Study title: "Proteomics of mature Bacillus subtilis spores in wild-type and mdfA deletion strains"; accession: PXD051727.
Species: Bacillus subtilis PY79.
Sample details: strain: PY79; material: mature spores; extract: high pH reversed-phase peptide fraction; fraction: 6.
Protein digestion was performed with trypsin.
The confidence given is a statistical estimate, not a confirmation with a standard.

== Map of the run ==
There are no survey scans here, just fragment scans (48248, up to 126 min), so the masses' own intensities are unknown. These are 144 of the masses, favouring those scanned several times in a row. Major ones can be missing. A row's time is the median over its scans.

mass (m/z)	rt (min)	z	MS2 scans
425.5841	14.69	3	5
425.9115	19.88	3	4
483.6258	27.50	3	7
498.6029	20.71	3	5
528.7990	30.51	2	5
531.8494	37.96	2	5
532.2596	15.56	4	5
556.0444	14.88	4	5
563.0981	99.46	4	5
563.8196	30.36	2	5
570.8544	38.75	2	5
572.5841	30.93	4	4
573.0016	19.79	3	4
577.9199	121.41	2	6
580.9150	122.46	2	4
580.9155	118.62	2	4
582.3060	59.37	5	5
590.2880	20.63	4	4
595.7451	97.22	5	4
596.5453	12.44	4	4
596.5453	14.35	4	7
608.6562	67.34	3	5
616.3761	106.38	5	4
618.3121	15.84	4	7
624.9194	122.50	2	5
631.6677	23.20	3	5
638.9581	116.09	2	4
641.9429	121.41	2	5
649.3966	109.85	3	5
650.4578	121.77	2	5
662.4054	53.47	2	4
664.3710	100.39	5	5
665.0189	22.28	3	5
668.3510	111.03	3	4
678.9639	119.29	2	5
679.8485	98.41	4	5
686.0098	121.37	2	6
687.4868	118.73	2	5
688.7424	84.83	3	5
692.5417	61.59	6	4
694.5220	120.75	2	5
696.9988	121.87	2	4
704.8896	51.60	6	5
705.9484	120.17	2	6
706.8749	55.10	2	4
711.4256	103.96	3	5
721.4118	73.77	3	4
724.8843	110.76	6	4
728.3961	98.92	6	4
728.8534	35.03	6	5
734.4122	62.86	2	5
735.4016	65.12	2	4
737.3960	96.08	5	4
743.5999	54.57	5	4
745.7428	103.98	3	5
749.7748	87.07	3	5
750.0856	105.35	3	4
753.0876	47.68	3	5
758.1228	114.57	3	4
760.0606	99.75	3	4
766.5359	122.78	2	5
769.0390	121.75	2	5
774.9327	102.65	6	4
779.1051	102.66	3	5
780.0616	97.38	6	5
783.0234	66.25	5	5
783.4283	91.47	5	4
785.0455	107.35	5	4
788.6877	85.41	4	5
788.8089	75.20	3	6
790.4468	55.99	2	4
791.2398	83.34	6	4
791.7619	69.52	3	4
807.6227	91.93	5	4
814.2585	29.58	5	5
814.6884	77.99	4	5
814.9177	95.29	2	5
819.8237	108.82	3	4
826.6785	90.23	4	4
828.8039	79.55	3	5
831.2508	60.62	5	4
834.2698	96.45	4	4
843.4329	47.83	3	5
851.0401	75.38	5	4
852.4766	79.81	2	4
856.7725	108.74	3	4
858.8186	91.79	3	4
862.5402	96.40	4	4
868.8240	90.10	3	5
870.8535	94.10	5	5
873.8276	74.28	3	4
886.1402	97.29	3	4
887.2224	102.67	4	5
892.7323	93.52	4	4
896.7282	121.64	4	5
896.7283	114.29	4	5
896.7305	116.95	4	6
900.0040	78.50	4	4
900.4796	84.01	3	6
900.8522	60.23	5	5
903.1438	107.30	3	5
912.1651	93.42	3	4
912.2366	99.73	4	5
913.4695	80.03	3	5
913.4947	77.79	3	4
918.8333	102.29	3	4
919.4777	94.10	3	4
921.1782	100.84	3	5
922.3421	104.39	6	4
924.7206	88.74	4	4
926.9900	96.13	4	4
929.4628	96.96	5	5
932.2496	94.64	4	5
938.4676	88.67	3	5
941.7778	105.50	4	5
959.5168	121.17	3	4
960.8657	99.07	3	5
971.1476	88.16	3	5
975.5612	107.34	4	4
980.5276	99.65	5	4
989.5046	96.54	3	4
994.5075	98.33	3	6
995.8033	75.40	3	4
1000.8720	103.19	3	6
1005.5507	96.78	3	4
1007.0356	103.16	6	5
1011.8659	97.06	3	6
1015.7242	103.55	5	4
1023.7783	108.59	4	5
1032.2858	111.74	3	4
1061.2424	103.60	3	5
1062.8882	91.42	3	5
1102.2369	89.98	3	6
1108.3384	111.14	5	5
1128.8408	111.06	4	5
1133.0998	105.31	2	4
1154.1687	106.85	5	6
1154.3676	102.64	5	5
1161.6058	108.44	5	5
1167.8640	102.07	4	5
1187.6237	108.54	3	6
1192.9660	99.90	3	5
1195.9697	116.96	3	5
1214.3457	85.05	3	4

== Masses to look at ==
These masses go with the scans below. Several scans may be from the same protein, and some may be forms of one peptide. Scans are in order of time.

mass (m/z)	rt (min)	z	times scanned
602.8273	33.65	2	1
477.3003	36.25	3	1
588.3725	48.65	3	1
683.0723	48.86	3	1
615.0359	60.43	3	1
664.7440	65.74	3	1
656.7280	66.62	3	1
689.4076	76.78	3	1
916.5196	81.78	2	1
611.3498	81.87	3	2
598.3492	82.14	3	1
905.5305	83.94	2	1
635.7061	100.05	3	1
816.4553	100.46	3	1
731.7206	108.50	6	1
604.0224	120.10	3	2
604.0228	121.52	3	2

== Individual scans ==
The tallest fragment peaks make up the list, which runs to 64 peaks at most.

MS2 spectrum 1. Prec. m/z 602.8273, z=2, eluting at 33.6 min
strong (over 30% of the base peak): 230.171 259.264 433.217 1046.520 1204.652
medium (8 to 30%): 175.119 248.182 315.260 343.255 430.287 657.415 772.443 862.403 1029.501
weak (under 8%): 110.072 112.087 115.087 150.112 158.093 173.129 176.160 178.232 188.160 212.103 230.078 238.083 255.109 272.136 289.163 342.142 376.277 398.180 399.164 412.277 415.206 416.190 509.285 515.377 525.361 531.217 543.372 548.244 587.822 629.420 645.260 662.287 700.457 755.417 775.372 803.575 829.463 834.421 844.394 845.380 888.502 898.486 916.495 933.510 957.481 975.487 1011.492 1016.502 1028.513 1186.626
Explained peaks: 175.119 -> y1 +R | 289.163 -> y2 +N | 433.217 -> y4 +GS | 548.244 -> y5 +D | 662.287 -> y6 +N | 775.372 -> y7 +L | 862.403 -> y8 +S | 343.255 -> b1 +(tmt)-I | 430.287 -> b2 +S | 543.372 -> b3 +L | 657.415 -> b4 +N | 772.443 -> b5 +D | 829.463 -> b6 +G | 916.495 -> b7 +S | 158.093 -> y1-NH3 | 272.136 -> y2-NH3 | 415.206 -> y4-H2O | 416.190 -> y4-NH3 | 531.217 -> y5-NH3 | 645.260 -> y6-NH3 | 844.394 -> y8-H2O | 845.380 -> y8-NH3 | 412.277 -> b2-H2O | 525.361 -> b3-H2O | 755.417 -> b5-NH3 | 898.486 -> b7-H2O | 315.260 -> a1 | 515.377 -> a3 | 629.420 -> a4 | 888.502 -> a7 | 1204.652 -> prec | 112.087 -> Imm-R-NH3 | 230.171 -> cleaved tag
Shortlist: {"(tmt)-ISLNDGSNR": 0.99}
Source protein: Sporulation protein YpeB (ypeB, P38490)

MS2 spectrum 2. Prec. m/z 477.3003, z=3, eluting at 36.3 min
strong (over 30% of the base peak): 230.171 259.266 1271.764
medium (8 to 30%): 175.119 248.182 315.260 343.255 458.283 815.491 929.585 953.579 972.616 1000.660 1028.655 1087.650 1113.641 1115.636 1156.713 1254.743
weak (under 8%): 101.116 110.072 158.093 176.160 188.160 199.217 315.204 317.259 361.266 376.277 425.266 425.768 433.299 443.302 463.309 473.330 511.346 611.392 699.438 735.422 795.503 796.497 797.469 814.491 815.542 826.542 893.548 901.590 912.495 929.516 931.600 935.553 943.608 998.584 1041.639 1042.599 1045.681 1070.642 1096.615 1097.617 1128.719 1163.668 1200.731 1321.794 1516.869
Explained peaks: 175.119 -> y1 +R | 972.616 -> y6 | 1087.650 -> y7 +N(deam) | 343.255 -> b1 +(tmt)-L | 458.283 -> b2 +N(deam) | 815.542 -> b3 +K(tmt) | 929.585 -> b4 +N | 1028.655 -> b5 +V | 1156.713 -> b6 +Q | 158.093 -> y1-NH3 | 315.260 -> a1 | 901.590 -> a4 | 1000.660 -> a5 | 1128.719 -> a6 | 699.438 -> int. K(tmt)NVQ | 230.171 -> cleaved tag
Shortlist: {"(tmt)-LN(deam)K(tmt)NVQVR": 0.65, "(tmt)-IDNQVK(tmt)VR": 0.35}
The fragments do not clearly separate these candidates.
Source protein: Sporulation protein YpeB (ypeB, P38490), if the peptide is right

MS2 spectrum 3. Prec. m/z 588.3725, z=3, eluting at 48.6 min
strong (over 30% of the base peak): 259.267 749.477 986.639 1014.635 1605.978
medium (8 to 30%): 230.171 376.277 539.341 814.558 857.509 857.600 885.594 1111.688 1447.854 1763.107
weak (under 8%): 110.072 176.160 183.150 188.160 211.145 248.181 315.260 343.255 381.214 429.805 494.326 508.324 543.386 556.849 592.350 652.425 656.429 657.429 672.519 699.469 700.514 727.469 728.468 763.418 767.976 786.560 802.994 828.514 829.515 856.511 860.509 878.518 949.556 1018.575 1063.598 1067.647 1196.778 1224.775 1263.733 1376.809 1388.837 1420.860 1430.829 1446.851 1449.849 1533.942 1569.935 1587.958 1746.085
Explained peaks: 376.277 -> y1 +K(tmt) | 539.341 -> y2 +Y | 652.425 -> y3 +I | 749.477 -> y4 +P | 878.518 -> y5 +E | 949.556 -> y6 +A | 1063.598 -> y7 +N | 1420.860 -> y8 +K(tmt) | 343.255 -> b1 +(tmt)-L | 700.514 -> b2 +K(tmt) | 814.558 -> b3 +N | 885.594 -> b4 +A | 1014.635 -> b5 +E | 1111.688 -> b6 +P | 1224.775 -> b7 +I | 860.509 -> y5-H2O | 315.260 -> a1 | 672.519 -> a2 | 786.560 -> a3 | 857.600 -> a4 | 986.639 -> a5 | 1196.778 -> a7 | 1763.107 -> prec | 230.171 -> cleaved tag
Shortlist: {"(tmt)-LK(tmt)NAEPIYK(tmt)": 0.99}
Source protein: Sporulation protein YpeB (ypeB, P38490)

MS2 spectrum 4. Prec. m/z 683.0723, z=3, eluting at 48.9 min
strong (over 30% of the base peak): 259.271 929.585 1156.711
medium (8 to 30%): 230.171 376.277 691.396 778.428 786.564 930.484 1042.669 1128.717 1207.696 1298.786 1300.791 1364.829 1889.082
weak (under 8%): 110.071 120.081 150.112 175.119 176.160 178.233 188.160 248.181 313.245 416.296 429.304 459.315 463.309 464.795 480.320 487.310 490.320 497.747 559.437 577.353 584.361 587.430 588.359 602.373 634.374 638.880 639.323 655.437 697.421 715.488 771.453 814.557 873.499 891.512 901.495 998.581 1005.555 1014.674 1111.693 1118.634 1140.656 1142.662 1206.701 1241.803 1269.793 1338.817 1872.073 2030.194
Explained peaks: 376.277 -> y1 +K(tmt) | 490.320 -> y2 +N | 577.353 -> y3 +S | 634.374 -> y4 +G | 691.396 -> y5 +G | 778.428 -> y6 +S | 891.512 -> y7 +L | 1005.555 -> y8 +N | 1118.634 -> y9 +I | 587.430 -> b1 +(tmt)-K(tmt) | 715.488 -> b3 +AG | 814.557 -> b4 +V | 929.585 -> b5 +D | 1042.669 -> b6 +I | 1156.711 -> b7 +N | 1269.793 -> b8 +L | 873.499 -> y7-H2O | 1338.817 -> b9-H2O | 559.437 -> a1 | 786.564 -> a4 | 1014.674 -> a6 | 1128.717 -> a7 | 1241.803 -> a8 | 230.171 -> cleaved tag
Shortlist: {"(tmt)-K(tmt)AGVDINLSGGSNK(tmt)": 0.99}
Source protein: Putative phage-related protein YobO (yobO, O34433)

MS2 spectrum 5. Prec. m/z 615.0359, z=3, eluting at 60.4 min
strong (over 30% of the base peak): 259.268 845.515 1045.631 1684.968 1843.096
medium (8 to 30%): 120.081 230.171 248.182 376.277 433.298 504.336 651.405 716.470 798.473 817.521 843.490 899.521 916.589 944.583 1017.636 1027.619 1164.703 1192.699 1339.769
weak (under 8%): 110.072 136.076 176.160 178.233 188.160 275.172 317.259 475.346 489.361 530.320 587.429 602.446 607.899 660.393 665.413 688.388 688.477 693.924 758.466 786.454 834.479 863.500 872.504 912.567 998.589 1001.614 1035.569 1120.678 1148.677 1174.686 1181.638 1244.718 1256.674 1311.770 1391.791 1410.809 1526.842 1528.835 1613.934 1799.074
Explained peaks: 376.277 -> y1 +K(tmt) | 433.298 -> y2 +G | 504.336 -> y3 +A | 651.405 -> y4 +F | 798.473 -> y5 +F | 899.521 -> y6 +T | 998.589 -> y7 +V | 1256.674 -> y9 +EE | 587.429 -> b1 +(tmt)-K(tmt) | 716.470 -> b2 +E | 845.515 -> b3 +E | 944.583 -> b4 +V | 1045.631 -> b5 +T | 1192.699 -> b6 +F | 1339.769 -> b7 +F | 1410.809 -> b8 +A | 1027.619 -> b5-H2O | 1174.686 -> b6-H2O | 688.477 -> a2 | 817.521 -> a3 | 916.589 -> a4 | 1017.636 -> a5 | 1164.703 -> a6 | 1311.770 -> a7 | 1843.096 -> prec | 120.081 -> Imm-F | 230.171 -> cleaved tag
Shortlist: {"(tmt)-K(tmt)EEVTFFAGK(tmt)": 0.99}
Source protein: Uncharacterized protein YxeA (yxeA, P54940)

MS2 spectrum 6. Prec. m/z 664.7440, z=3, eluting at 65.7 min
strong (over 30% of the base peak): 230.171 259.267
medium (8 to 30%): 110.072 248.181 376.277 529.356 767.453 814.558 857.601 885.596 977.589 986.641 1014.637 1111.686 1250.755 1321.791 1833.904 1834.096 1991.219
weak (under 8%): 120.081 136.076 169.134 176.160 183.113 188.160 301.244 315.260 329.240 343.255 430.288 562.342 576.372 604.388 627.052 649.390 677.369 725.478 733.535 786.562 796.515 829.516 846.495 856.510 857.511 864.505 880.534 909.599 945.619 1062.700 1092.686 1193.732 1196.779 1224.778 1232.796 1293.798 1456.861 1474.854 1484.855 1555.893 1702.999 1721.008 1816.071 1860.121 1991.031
Explained peaks: 604.388 -> y3 +K(tmt)DL | 767.453 -> y4 +Y | 880.534 -> y5 +I | 977.589 -> y6 +P | 343.255 -> b1 +(tmt)-L | 814.558 -> b3 +K(tmt)N | 885.596 -> b4 +A | 1014.637 -> b5 +E | 1111.686 -> b6 +P | 1224.778 -> b7 +I | 1860.121 -> b10 +YK(tmt)D | 315.260 -> a1 | 786.562 -> a3 | 857.601 -> a4 | 986.641 -> a5 | 1196.779 -> a7 | 1991.219 -> prec | 136.076 -> Imm-Y | 230.171 -> cleaved tag
Shortlist: {"(tmt)-LK(tmt)NAEPIYK(tmt)DL at M+1": 0.99}
Source protein: Sporulation protein YpeB (ypeB, P38490)

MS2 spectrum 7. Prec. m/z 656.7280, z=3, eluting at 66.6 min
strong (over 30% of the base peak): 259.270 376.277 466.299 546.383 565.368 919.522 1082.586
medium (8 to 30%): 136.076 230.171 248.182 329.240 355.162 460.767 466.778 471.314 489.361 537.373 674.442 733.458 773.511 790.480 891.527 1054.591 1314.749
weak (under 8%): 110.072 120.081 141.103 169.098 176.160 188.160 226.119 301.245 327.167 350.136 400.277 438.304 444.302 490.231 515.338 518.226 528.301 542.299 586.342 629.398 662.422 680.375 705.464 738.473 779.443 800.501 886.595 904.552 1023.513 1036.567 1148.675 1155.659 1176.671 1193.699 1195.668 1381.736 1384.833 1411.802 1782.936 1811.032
Explained peaks: 376.277 -> y1 +K(tmt) | 489.361 -> y2 +I | 546.383 -> y3 +G | 674.442 -> y4 +Q | 773.511 -> y5 +V | 886.595 -> y6 +L | 329.240 -> b1 +(tmt)-V | 466.299 -> b2 +H | 565.368 -> b3 +V | 662.422 -> b4 +P | 733.458 -> b5 +A | 790.480 -> b6 +G | 919.522 -> b7 +E | 1082.586 -> b8 +Y | 1195.668 -> b9 +L | 301.245 -> a1 | 438.304 -> a2 | 537.373 -> a3 | 705.464 -> a5 | 891.527 -> a7 | 1054.591 -> a8 | 141.103 -> int. PA-CO | 169.098 -> int. PA | 226.119 -> int. PAG | 350.136 -> int. GEY | 355.162 -> int. PAGE | 518.226 -> int. PAGEY | 110.072 -> Imm-H | 136.076 -> Imm-Y | 230.171 -> cleaved tag
Shortlist: {"(tmt)-VHVPAGEYLVQGIK(tmt)": 0.99}
Source protein: Putative phage-related protein YobO (yobO, O34433)

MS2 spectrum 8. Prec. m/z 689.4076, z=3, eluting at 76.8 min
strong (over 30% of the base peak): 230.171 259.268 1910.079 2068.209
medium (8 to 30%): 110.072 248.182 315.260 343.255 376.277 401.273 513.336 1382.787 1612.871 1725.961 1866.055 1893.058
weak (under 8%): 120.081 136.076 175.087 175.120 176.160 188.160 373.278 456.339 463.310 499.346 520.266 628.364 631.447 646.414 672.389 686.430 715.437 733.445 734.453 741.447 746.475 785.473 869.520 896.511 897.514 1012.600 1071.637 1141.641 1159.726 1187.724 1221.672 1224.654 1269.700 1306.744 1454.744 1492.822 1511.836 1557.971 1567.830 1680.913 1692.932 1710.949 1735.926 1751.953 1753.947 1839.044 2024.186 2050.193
Explained peaks: 175.120 -> y1 +R | 631.447 -> y3 +K(tmt)V | 746.475 -> y4 +N(deam) | 1071.637 -> y7 +PVE | 343.255 -> b1 +(tmt)-I | 499.346 -> b3 +GV | 646.414 -> b4 +F | 733.445 -> b5 +S | 896.511 -> b6 +Y | 715.437 -> b5-H2O | 315.260 -> a1 | 120.081 -> Imm-F | 136.076 -> Imm-Y | 230.171 -> cleaved tag
Shortlist: {"(tmt)-IGVFSYVPVEN(deam)K(tmt)VR": 0.90}
Source protein: Sporulation protein YpeB (ypeB, P38490)

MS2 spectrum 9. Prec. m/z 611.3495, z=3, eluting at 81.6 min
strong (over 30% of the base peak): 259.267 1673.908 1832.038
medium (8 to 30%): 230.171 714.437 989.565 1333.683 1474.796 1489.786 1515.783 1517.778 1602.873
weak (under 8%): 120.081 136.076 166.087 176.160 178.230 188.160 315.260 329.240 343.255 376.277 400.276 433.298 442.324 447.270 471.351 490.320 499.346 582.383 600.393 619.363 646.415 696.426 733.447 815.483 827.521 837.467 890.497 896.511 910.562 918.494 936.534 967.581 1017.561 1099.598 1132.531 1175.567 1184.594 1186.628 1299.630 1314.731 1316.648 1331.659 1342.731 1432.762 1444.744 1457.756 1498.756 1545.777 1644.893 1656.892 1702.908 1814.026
Explained peaks: no ion series assigned
Shortlist: unknown

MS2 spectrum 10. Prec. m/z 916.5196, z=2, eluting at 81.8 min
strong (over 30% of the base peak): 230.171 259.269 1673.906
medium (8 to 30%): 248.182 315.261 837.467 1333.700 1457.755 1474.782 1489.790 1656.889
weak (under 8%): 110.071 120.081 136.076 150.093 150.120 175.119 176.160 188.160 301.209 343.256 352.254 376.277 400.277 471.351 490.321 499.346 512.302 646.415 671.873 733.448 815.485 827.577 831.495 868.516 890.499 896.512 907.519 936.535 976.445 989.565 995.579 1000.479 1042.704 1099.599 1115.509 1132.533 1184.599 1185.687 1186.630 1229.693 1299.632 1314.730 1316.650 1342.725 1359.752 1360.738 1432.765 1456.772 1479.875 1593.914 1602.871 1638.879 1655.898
Against scan 8, this peptide measures about 234.18 Da lighter. Shared peaks include scan 8's b1, b3, b4, b5 and b6. Shifted by that mass: scan 8's y7 to 837.467 (y5 here).
Explained peaks: 376.277 -> y1 +K(tmt) | 490.321 -> y2 +N | 837.467 -> y5 +PVE(na) | 936.535 -> y6 +V | 1099.599 -> y7 +Y | 1186.630 -> y8 +S | 1333.700 -> y9 +F | 1432.765 -> y10 +V | 1489.790 -> y11 +G | 343.256 -> b1 +(tmt)-I | 400.277 -> b2 +G | 499.346 -> b3 +V | 646.415 -> b4 +F | 733.448 -> b5 +S | 896.512 -> b6 +Y | 995.579 -> b7 +V | 1342.725 -> b10 +PVE(na) | 1456.772 -> b11 +N | 315.261 -> a1 | 471.351 -> a3 | 868.516 -> a6 | 1314.730 -> a10 | 907.519 -> prec-H2O++ | 120.081 -> Imm-F | 136.076 -> Imm-Y | 230.171 -> cleaved tag
Shortlist: {"(tmt)-IGVFSYVPVENK(tmt), carrying a sodium ion in place of a proton (+21.982 Da) at an undetermined site": 0.90}
Source protein: Sporulation protein YpeB (ypeB, P38490)

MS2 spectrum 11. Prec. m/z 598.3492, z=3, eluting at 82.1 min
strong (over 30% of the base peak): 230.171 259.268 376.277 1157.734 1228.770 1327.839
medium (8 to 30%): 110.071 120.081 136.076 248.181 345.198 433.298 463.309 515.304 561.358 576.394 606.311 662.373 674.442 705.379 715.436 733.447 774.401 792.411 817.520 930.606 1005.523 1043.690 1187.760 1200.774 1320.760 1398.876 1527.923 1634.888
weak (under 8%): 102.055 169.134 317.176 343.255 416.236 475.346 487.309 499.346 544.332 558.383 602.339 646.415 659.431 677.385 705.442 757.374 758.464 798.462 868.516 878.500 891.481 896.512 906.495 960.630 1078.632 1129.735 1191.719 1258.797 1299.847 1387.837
Relative to scan 10, this peptide measures about 39.00 Da lighter. Shared peaks include that scan's b1, b3, b4, b5, b6 and y1. Moved by the same mass: that scan's y5 to 798.462.
Explained peaks: 376.277 -> y1 +K(tmt) | 602.339 -> y3 +EN(-nh3) | 798.462 -> y5 +PV | 343.255 -> b1 +(tmt)-I | 499.346 -> b3 +GV | 646.415 -> b4 +F | 733.447 -> b5 +S | 896.512 -> b6 +Y | 1320.760 -> b10 | 715.436 -> b5-H2O | 878.500 -> b6-H2O | 868.516 -> a6 | 102.055 -> Imm-E | 120.081 -> Imm-F | 136.076 -> Imm-Y | 230.171 -> cleaved tag
Shortlist: {"(tmt)-IGVFSYVPVEN(-nh3)K(tmt)": 0.75, "something unlisted": 0.25}
Source protein: Sporulation protein YpeB (ypeB, P38490), if the peptide is right

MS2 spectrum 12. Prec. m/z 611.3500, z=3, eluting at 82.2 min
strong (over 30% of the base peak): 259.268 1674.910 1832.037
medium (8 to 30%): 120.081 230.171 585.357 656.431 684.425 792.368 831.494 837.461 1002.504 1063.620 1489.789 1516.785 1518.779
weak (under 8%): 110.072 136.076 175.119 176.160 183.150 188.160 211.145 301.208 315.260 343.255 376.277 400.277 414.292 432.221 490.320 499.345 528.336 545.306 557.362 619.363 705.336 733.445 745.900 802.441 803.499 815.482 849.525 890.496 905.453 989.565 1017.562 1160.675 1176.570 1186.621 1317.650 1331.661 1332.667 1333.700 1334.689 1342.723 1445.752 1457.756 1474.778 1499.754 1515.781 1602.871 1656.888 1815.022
Same neutral mass and time as scan 10, whose b3, b5, b10, y2, y5, y8, y9 and y11 recur. So this is probably the same peptide, though this scan can't settle it alone.
Explained peaks: no ion series assigned
Shortlist: not identified

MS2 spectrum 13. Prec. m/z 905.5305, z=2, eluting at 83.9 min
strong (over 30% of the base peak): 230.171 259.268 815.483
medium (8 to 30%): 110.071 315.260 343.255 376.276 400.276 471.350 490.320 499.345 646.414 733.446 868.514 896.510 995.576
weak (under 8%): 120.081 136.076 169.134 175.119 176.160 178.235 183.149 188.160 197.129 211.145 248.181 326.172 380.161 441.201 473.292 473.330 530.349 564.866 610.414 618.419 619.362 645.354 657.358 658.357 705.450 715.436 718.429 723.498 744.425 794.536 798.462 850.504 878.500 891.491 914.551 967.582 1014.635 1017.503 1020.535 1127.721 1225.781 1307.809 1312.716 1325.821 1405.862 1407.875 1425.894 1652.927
Compared with scan 10, this peptide measures about 21.98 Da lighter. The peaks in common include scan 10's b2, b3, b4, b5, b6, b7, y1 and y2. Moved by the same mass: scan 10's y5 to 815.483, y6 to 914.551.
Explained peaks: 376.276 -> y1 +K(tmt) | 490.320 -> y2 +N | 619.362 -> y3 +E | 718.429 -> y4 +V | 815.483 -> y5 +P | 914.551 -> y6 +V | 343.255 -> b1 +(tmt)-I | 400.276 -> b2 +G | 499.345 -> b3 +V | 646.414 -> b4 +F | 733.446 -> b5 +S | 896.510 -> b6 +Y | 995.576 -> b7 +V | 473.292 -> y2-NH3 | 798.462 -> y5-NH3 | 715.436 -> b5-H2O | 878.500 -> b6-H2O | 315.260 -> a1 | 471.350 -> a3 | 618.419 -> a4 | 705.450 -> a5 | 868.514 -> a6 | 967.582 -> a7 | 169.134 -> int. VP-CO | 197.129 -> int. VP | 326.172 -> int. PVE | 120.081 -> Imm-F | 136.076 -> Imm-Y | 230.171 -> cleaved tag
Shortlist: {"(tmt)-IGVFSYVPVENK(tmt)": 0.99}
Source protein: Sporulation protein YpeB (ypeB, P38490)

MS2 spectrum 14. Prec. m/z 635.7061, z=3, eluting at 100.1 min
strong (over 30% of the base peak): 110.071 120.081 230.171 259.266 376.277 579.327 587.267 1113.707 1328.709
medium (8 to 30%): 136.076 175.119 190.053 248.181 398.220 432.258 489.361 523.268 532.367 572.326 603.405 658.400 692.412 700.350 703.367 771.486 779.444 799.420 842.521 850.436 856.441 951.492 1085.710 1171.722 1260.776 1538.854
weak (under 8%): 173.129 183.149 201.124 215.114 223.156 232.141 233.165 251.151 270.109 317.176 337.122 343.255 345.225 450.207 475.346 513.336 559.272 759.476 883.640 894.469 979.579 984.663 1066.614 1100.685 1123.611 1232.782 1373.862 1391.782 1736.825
Explained peaks: 376.277 -> y1 +K(tmt) | 475.346 -> y2 +V | 532.367 -> y3 +G | 603.405 -> y4 +A | 572.326 -> b3 +(tmt)-DNI | 703.367 -> b4 +M | 850.436 -> b5 +F | 120.081 -> Imm-F | 230.171 -> cleaved tag
Shortlist: {"(tmt)-DNIMFPLEIAGVK(tmt)": 0.90}
Source protein: Methionine import ATP-binding protein MetN (metN, O32169)

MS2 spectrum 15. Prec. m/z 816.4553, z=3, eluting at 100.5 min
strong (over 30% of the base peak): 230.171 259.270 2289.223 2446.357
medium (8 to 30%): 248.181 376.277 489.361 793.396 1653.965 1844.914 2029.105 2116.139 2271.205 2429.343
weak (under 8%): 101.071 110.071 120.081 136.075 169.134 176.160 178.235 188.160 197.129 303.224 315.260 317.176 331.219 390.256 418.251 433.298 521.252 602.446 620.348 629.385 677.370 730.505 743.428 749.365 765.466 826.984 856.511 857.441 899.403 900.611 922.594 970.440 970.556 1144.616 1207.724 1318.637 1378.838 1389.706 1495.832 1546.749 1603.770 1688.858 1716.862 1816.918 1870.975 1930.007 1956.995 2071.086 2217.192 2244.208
Explained peaks: 376.277 -> y1 +K(tmt) | 620.348 -> y3 +ED | 677.370 -> y4 +G | 629.385 -> b4 | 743.428 -> b5 +N | 856.511 -> b6 +I | 970.556 -> b7 +N | 1930.007 -> y15-NH3 | 101.071 -> Imm-Q | 120.081 -> Imm-F | 230.171 -> cleaved tag
Shortlist: {"(tmt)-GTLQNINVPALLC(cam)FGEDK(tmt)": 0.90}
Source protein: AB hydrolase superfamily protein YdjP (ydjP, O34592)

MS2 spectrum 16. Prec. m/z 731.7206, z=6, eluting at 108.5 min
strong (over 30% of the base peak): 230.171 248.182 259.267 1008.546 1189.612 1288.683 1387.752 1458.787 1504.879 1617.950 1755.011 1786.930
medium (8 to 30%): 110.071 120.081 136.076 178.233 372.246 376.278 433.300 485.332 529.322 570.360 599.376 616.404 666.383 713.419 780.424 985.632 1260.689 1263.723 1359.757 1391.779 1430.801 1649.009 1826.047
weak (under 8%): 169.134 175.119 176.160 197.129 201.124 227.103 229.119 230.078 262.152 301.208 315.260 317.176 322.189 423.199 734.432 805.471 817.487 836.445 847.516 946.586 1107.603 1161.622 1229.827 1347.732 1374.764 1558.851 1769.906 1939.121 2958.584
Explained peaks: 175.119 -> y1 +R | 1387.752 -> y12 | 301.208 -> b1 +(tmt)-A | 485.332 -> b3 +LA | 599.376 -> b4 +N | 713.419 -> b5 +N | 230.171 -> cleaved tag
Shortlist: {"(tmt)-ALANNPK(tmt)VLLC(cam)DEATSALDPQTTDSILDLLSDINER at M+1": 0.50, "(tmt)-ALANNPK(tmt)VLLC(cam)DEATSALDPQ(deam)TTDSILDLLSDINER": 0.10, "something unlisted": 0.40}
Either deamidation, or the instrument picked a heavier isotope.
Source protein: Methionine import ATP-binding protein MetN (metN, O32169), if the peptide is right

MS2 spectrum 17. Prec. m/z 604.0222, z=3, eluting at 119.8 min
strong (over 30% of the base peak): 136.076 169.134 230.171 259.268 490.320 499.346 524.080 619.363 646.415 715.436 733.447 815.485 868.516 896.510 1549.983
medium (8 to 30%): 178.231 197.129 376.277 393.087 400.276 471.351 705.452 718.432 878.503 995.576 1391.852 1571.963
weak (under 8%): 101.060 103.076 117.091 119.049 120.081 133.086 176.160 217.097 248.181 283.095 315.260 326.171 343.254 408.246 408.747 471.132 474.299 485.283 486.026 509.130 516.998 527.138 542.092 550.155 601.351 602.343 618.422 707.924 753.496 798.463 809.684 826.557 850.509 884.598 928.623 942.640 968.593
The same neutral mass as scan 13, at another charge, but 36 min later. Recurring here: scan 13's b5, b6, b7, y1, y2, y3, y4 and y5.
Explained peaks: 376.277 -> y1 +K(tmt) | 490.320 -> y2 +N | 619.363 -> y3 +E | 718.432 -> y4 +V | 815.485 -> y5 +P | 408.246 -> y5++ | 343.254 -> b1 +(tmt)-I | 400.276 -> b2 +G | 499.346 -> b3 +V | 646.415 -> b4 +F | 733.447 -> b5 +S | 896.510 -> b6 +Y | 995.576 -> b7 +V | 601.351 -> y3-H2O | 798.463 -> y5-NH3 | 715.436 -> b5-H2O | 878.503 -> b6-H2O | 315.260 -> a1 | 471.351 -> a3 | 618.422 -> a4 | 705.452 -> a5 | 868.516 -> a6 | 169.134 -> int. VP-CO | 197.129 -> int. VP | 326.171 -> int. PVE | 120.081 -> Imm-F | 136.076 -> Imm-Y | 230.171 -> cleaved tag
Shortlist: {"(tmt)-IGVFSYVPVENK(tmt)": 0.99}
Source protein: Sporulation protein YpeB (ypeB, P38490)

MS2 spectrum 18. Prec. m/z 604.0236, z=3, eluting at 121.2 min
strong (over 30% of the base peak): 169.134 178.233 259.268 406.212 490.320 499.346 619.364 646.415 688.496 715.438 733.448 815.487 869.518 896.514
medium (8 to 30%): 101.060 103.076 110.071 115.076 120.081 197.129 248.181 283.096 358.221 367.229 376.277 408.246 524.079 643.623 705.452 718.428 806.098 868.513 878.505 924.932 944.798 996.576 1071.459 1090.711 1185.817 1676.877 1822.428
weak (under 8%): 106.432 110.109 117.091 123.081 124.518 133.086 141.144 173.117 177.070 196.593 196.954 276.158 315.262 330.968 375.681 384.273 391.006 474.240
Same neutral mass as scan 13, at another charge, but 37 min later. Recurring here: that scan's b4, b5, b6, y1, y2, y3, y4 and y5.
Explained peaks: 376.277 -> y1 +K(tmt) | 490.320 -> y2 +N | 619.364 -> y3 +E | 718.428 -> y4 +V | 815.487 -> y5 +P | 408.246 -> y5++ | 499.346 -> b3 +(tmt)-IGV | 646.415 -> b4 +F | 733.448 -> b5 +S | 896.514 -> b6 +Y | 715.438 -> b5-H2O | 878.505 -> b6-H2O | 315.262 -> a1 | 705.452 -> a5 | 868.513 -> a6 | 169.134 -> int. VP-CO | 197.129 -> int. VP | 120.081 -> Imm-F
Shortlist: {"(tmt)-IGVFSYVPVENK(tmt)": 0.99}
Source protein: Sporulation protein YpeB (ypeB, P38490)

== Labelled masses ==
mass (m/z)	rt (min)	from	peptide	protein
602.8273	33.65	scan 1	(tmt)-ISLNDGSNR	ypeB
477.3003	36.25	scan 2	(tmt)-LN(deam)K(tmt)NVQVR (uncertain)	ypeB, if the peptide is right
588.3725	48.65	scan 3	(tmt)-LK(tmt)NAEPIYK(tmt)	ypeB
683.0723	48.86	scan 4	(tmt)-K(tmt)AGVDINLSGGSNK(tmt)	yobO
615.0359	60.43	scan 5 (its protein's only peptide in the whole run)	(tmt)-K(tmt)EEVTFFAGK(tmt)	yxeA (rests on one peptide)
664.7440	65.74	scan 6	(tmt)-LK(tmt)NAEPIYK(tmt)DL at M+1	ypeB
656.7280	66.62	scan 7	(tmt)-VHVPAGEYLVQGIK(tmt)	yobO
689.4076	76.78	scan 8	(tmt)-IGVFSYVPVEN(deam)K(tmt)VR	ypeB
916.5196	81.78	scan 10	(tmt)-IGVFSYVPVENK(tmt) + a sodium ion in place of a proton (+21.982 Da) (site open)	ypeB
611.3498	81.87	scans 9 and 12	not assigned	-
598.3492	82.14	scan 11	(tmt)-IGVFSYVPVEN(-nh3)K(tmt) (uncertain)	ypeB, if the peptide is right
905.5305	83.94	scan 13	(tmt)-IGVFSYVPVENK(tmt)	ypeB
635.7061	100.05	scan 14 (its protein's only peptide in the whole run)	(tmt)-DNIMFPLEIAGVK(tmt)	metN (rests on one peptide)
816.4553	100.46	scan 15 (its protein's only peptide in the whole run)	(tmt)-GTLQNINVPALLC(cam)FGEDK(tmt)	ydjP (rests on one peptide)
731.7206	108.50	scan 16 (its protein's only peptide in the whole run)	(tmt)-ALANNPK(tmt)VLLC(cam)DEATSALDPQTTDSILDLLSDINER at M+1 (uncertain)	metN, if the peptide is right (rests on one peptide)
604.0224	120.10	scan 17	(tmt)-IGVFSYVPVENK(tmt)	ypeB
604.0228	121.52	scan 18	(tmt)-IGVFSYVPVENK(tmt)	ypeB

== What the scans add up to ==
- Scans 1, 3, 6, 8, 10, 13, 17 and 18: 5 peptides of Sporulation protein YpeB (ypeB, P38490). These scans cover residues 292-300, 326-339 and 440-450 of its 450 residues. Scans 2 and 11 may belong here too.
- Scans 4 and 7: 2 peptides of Putative phage-related protein YobO (yobO, O34433). These scans cover residues 111-124 and 434-447 of its 806 residues.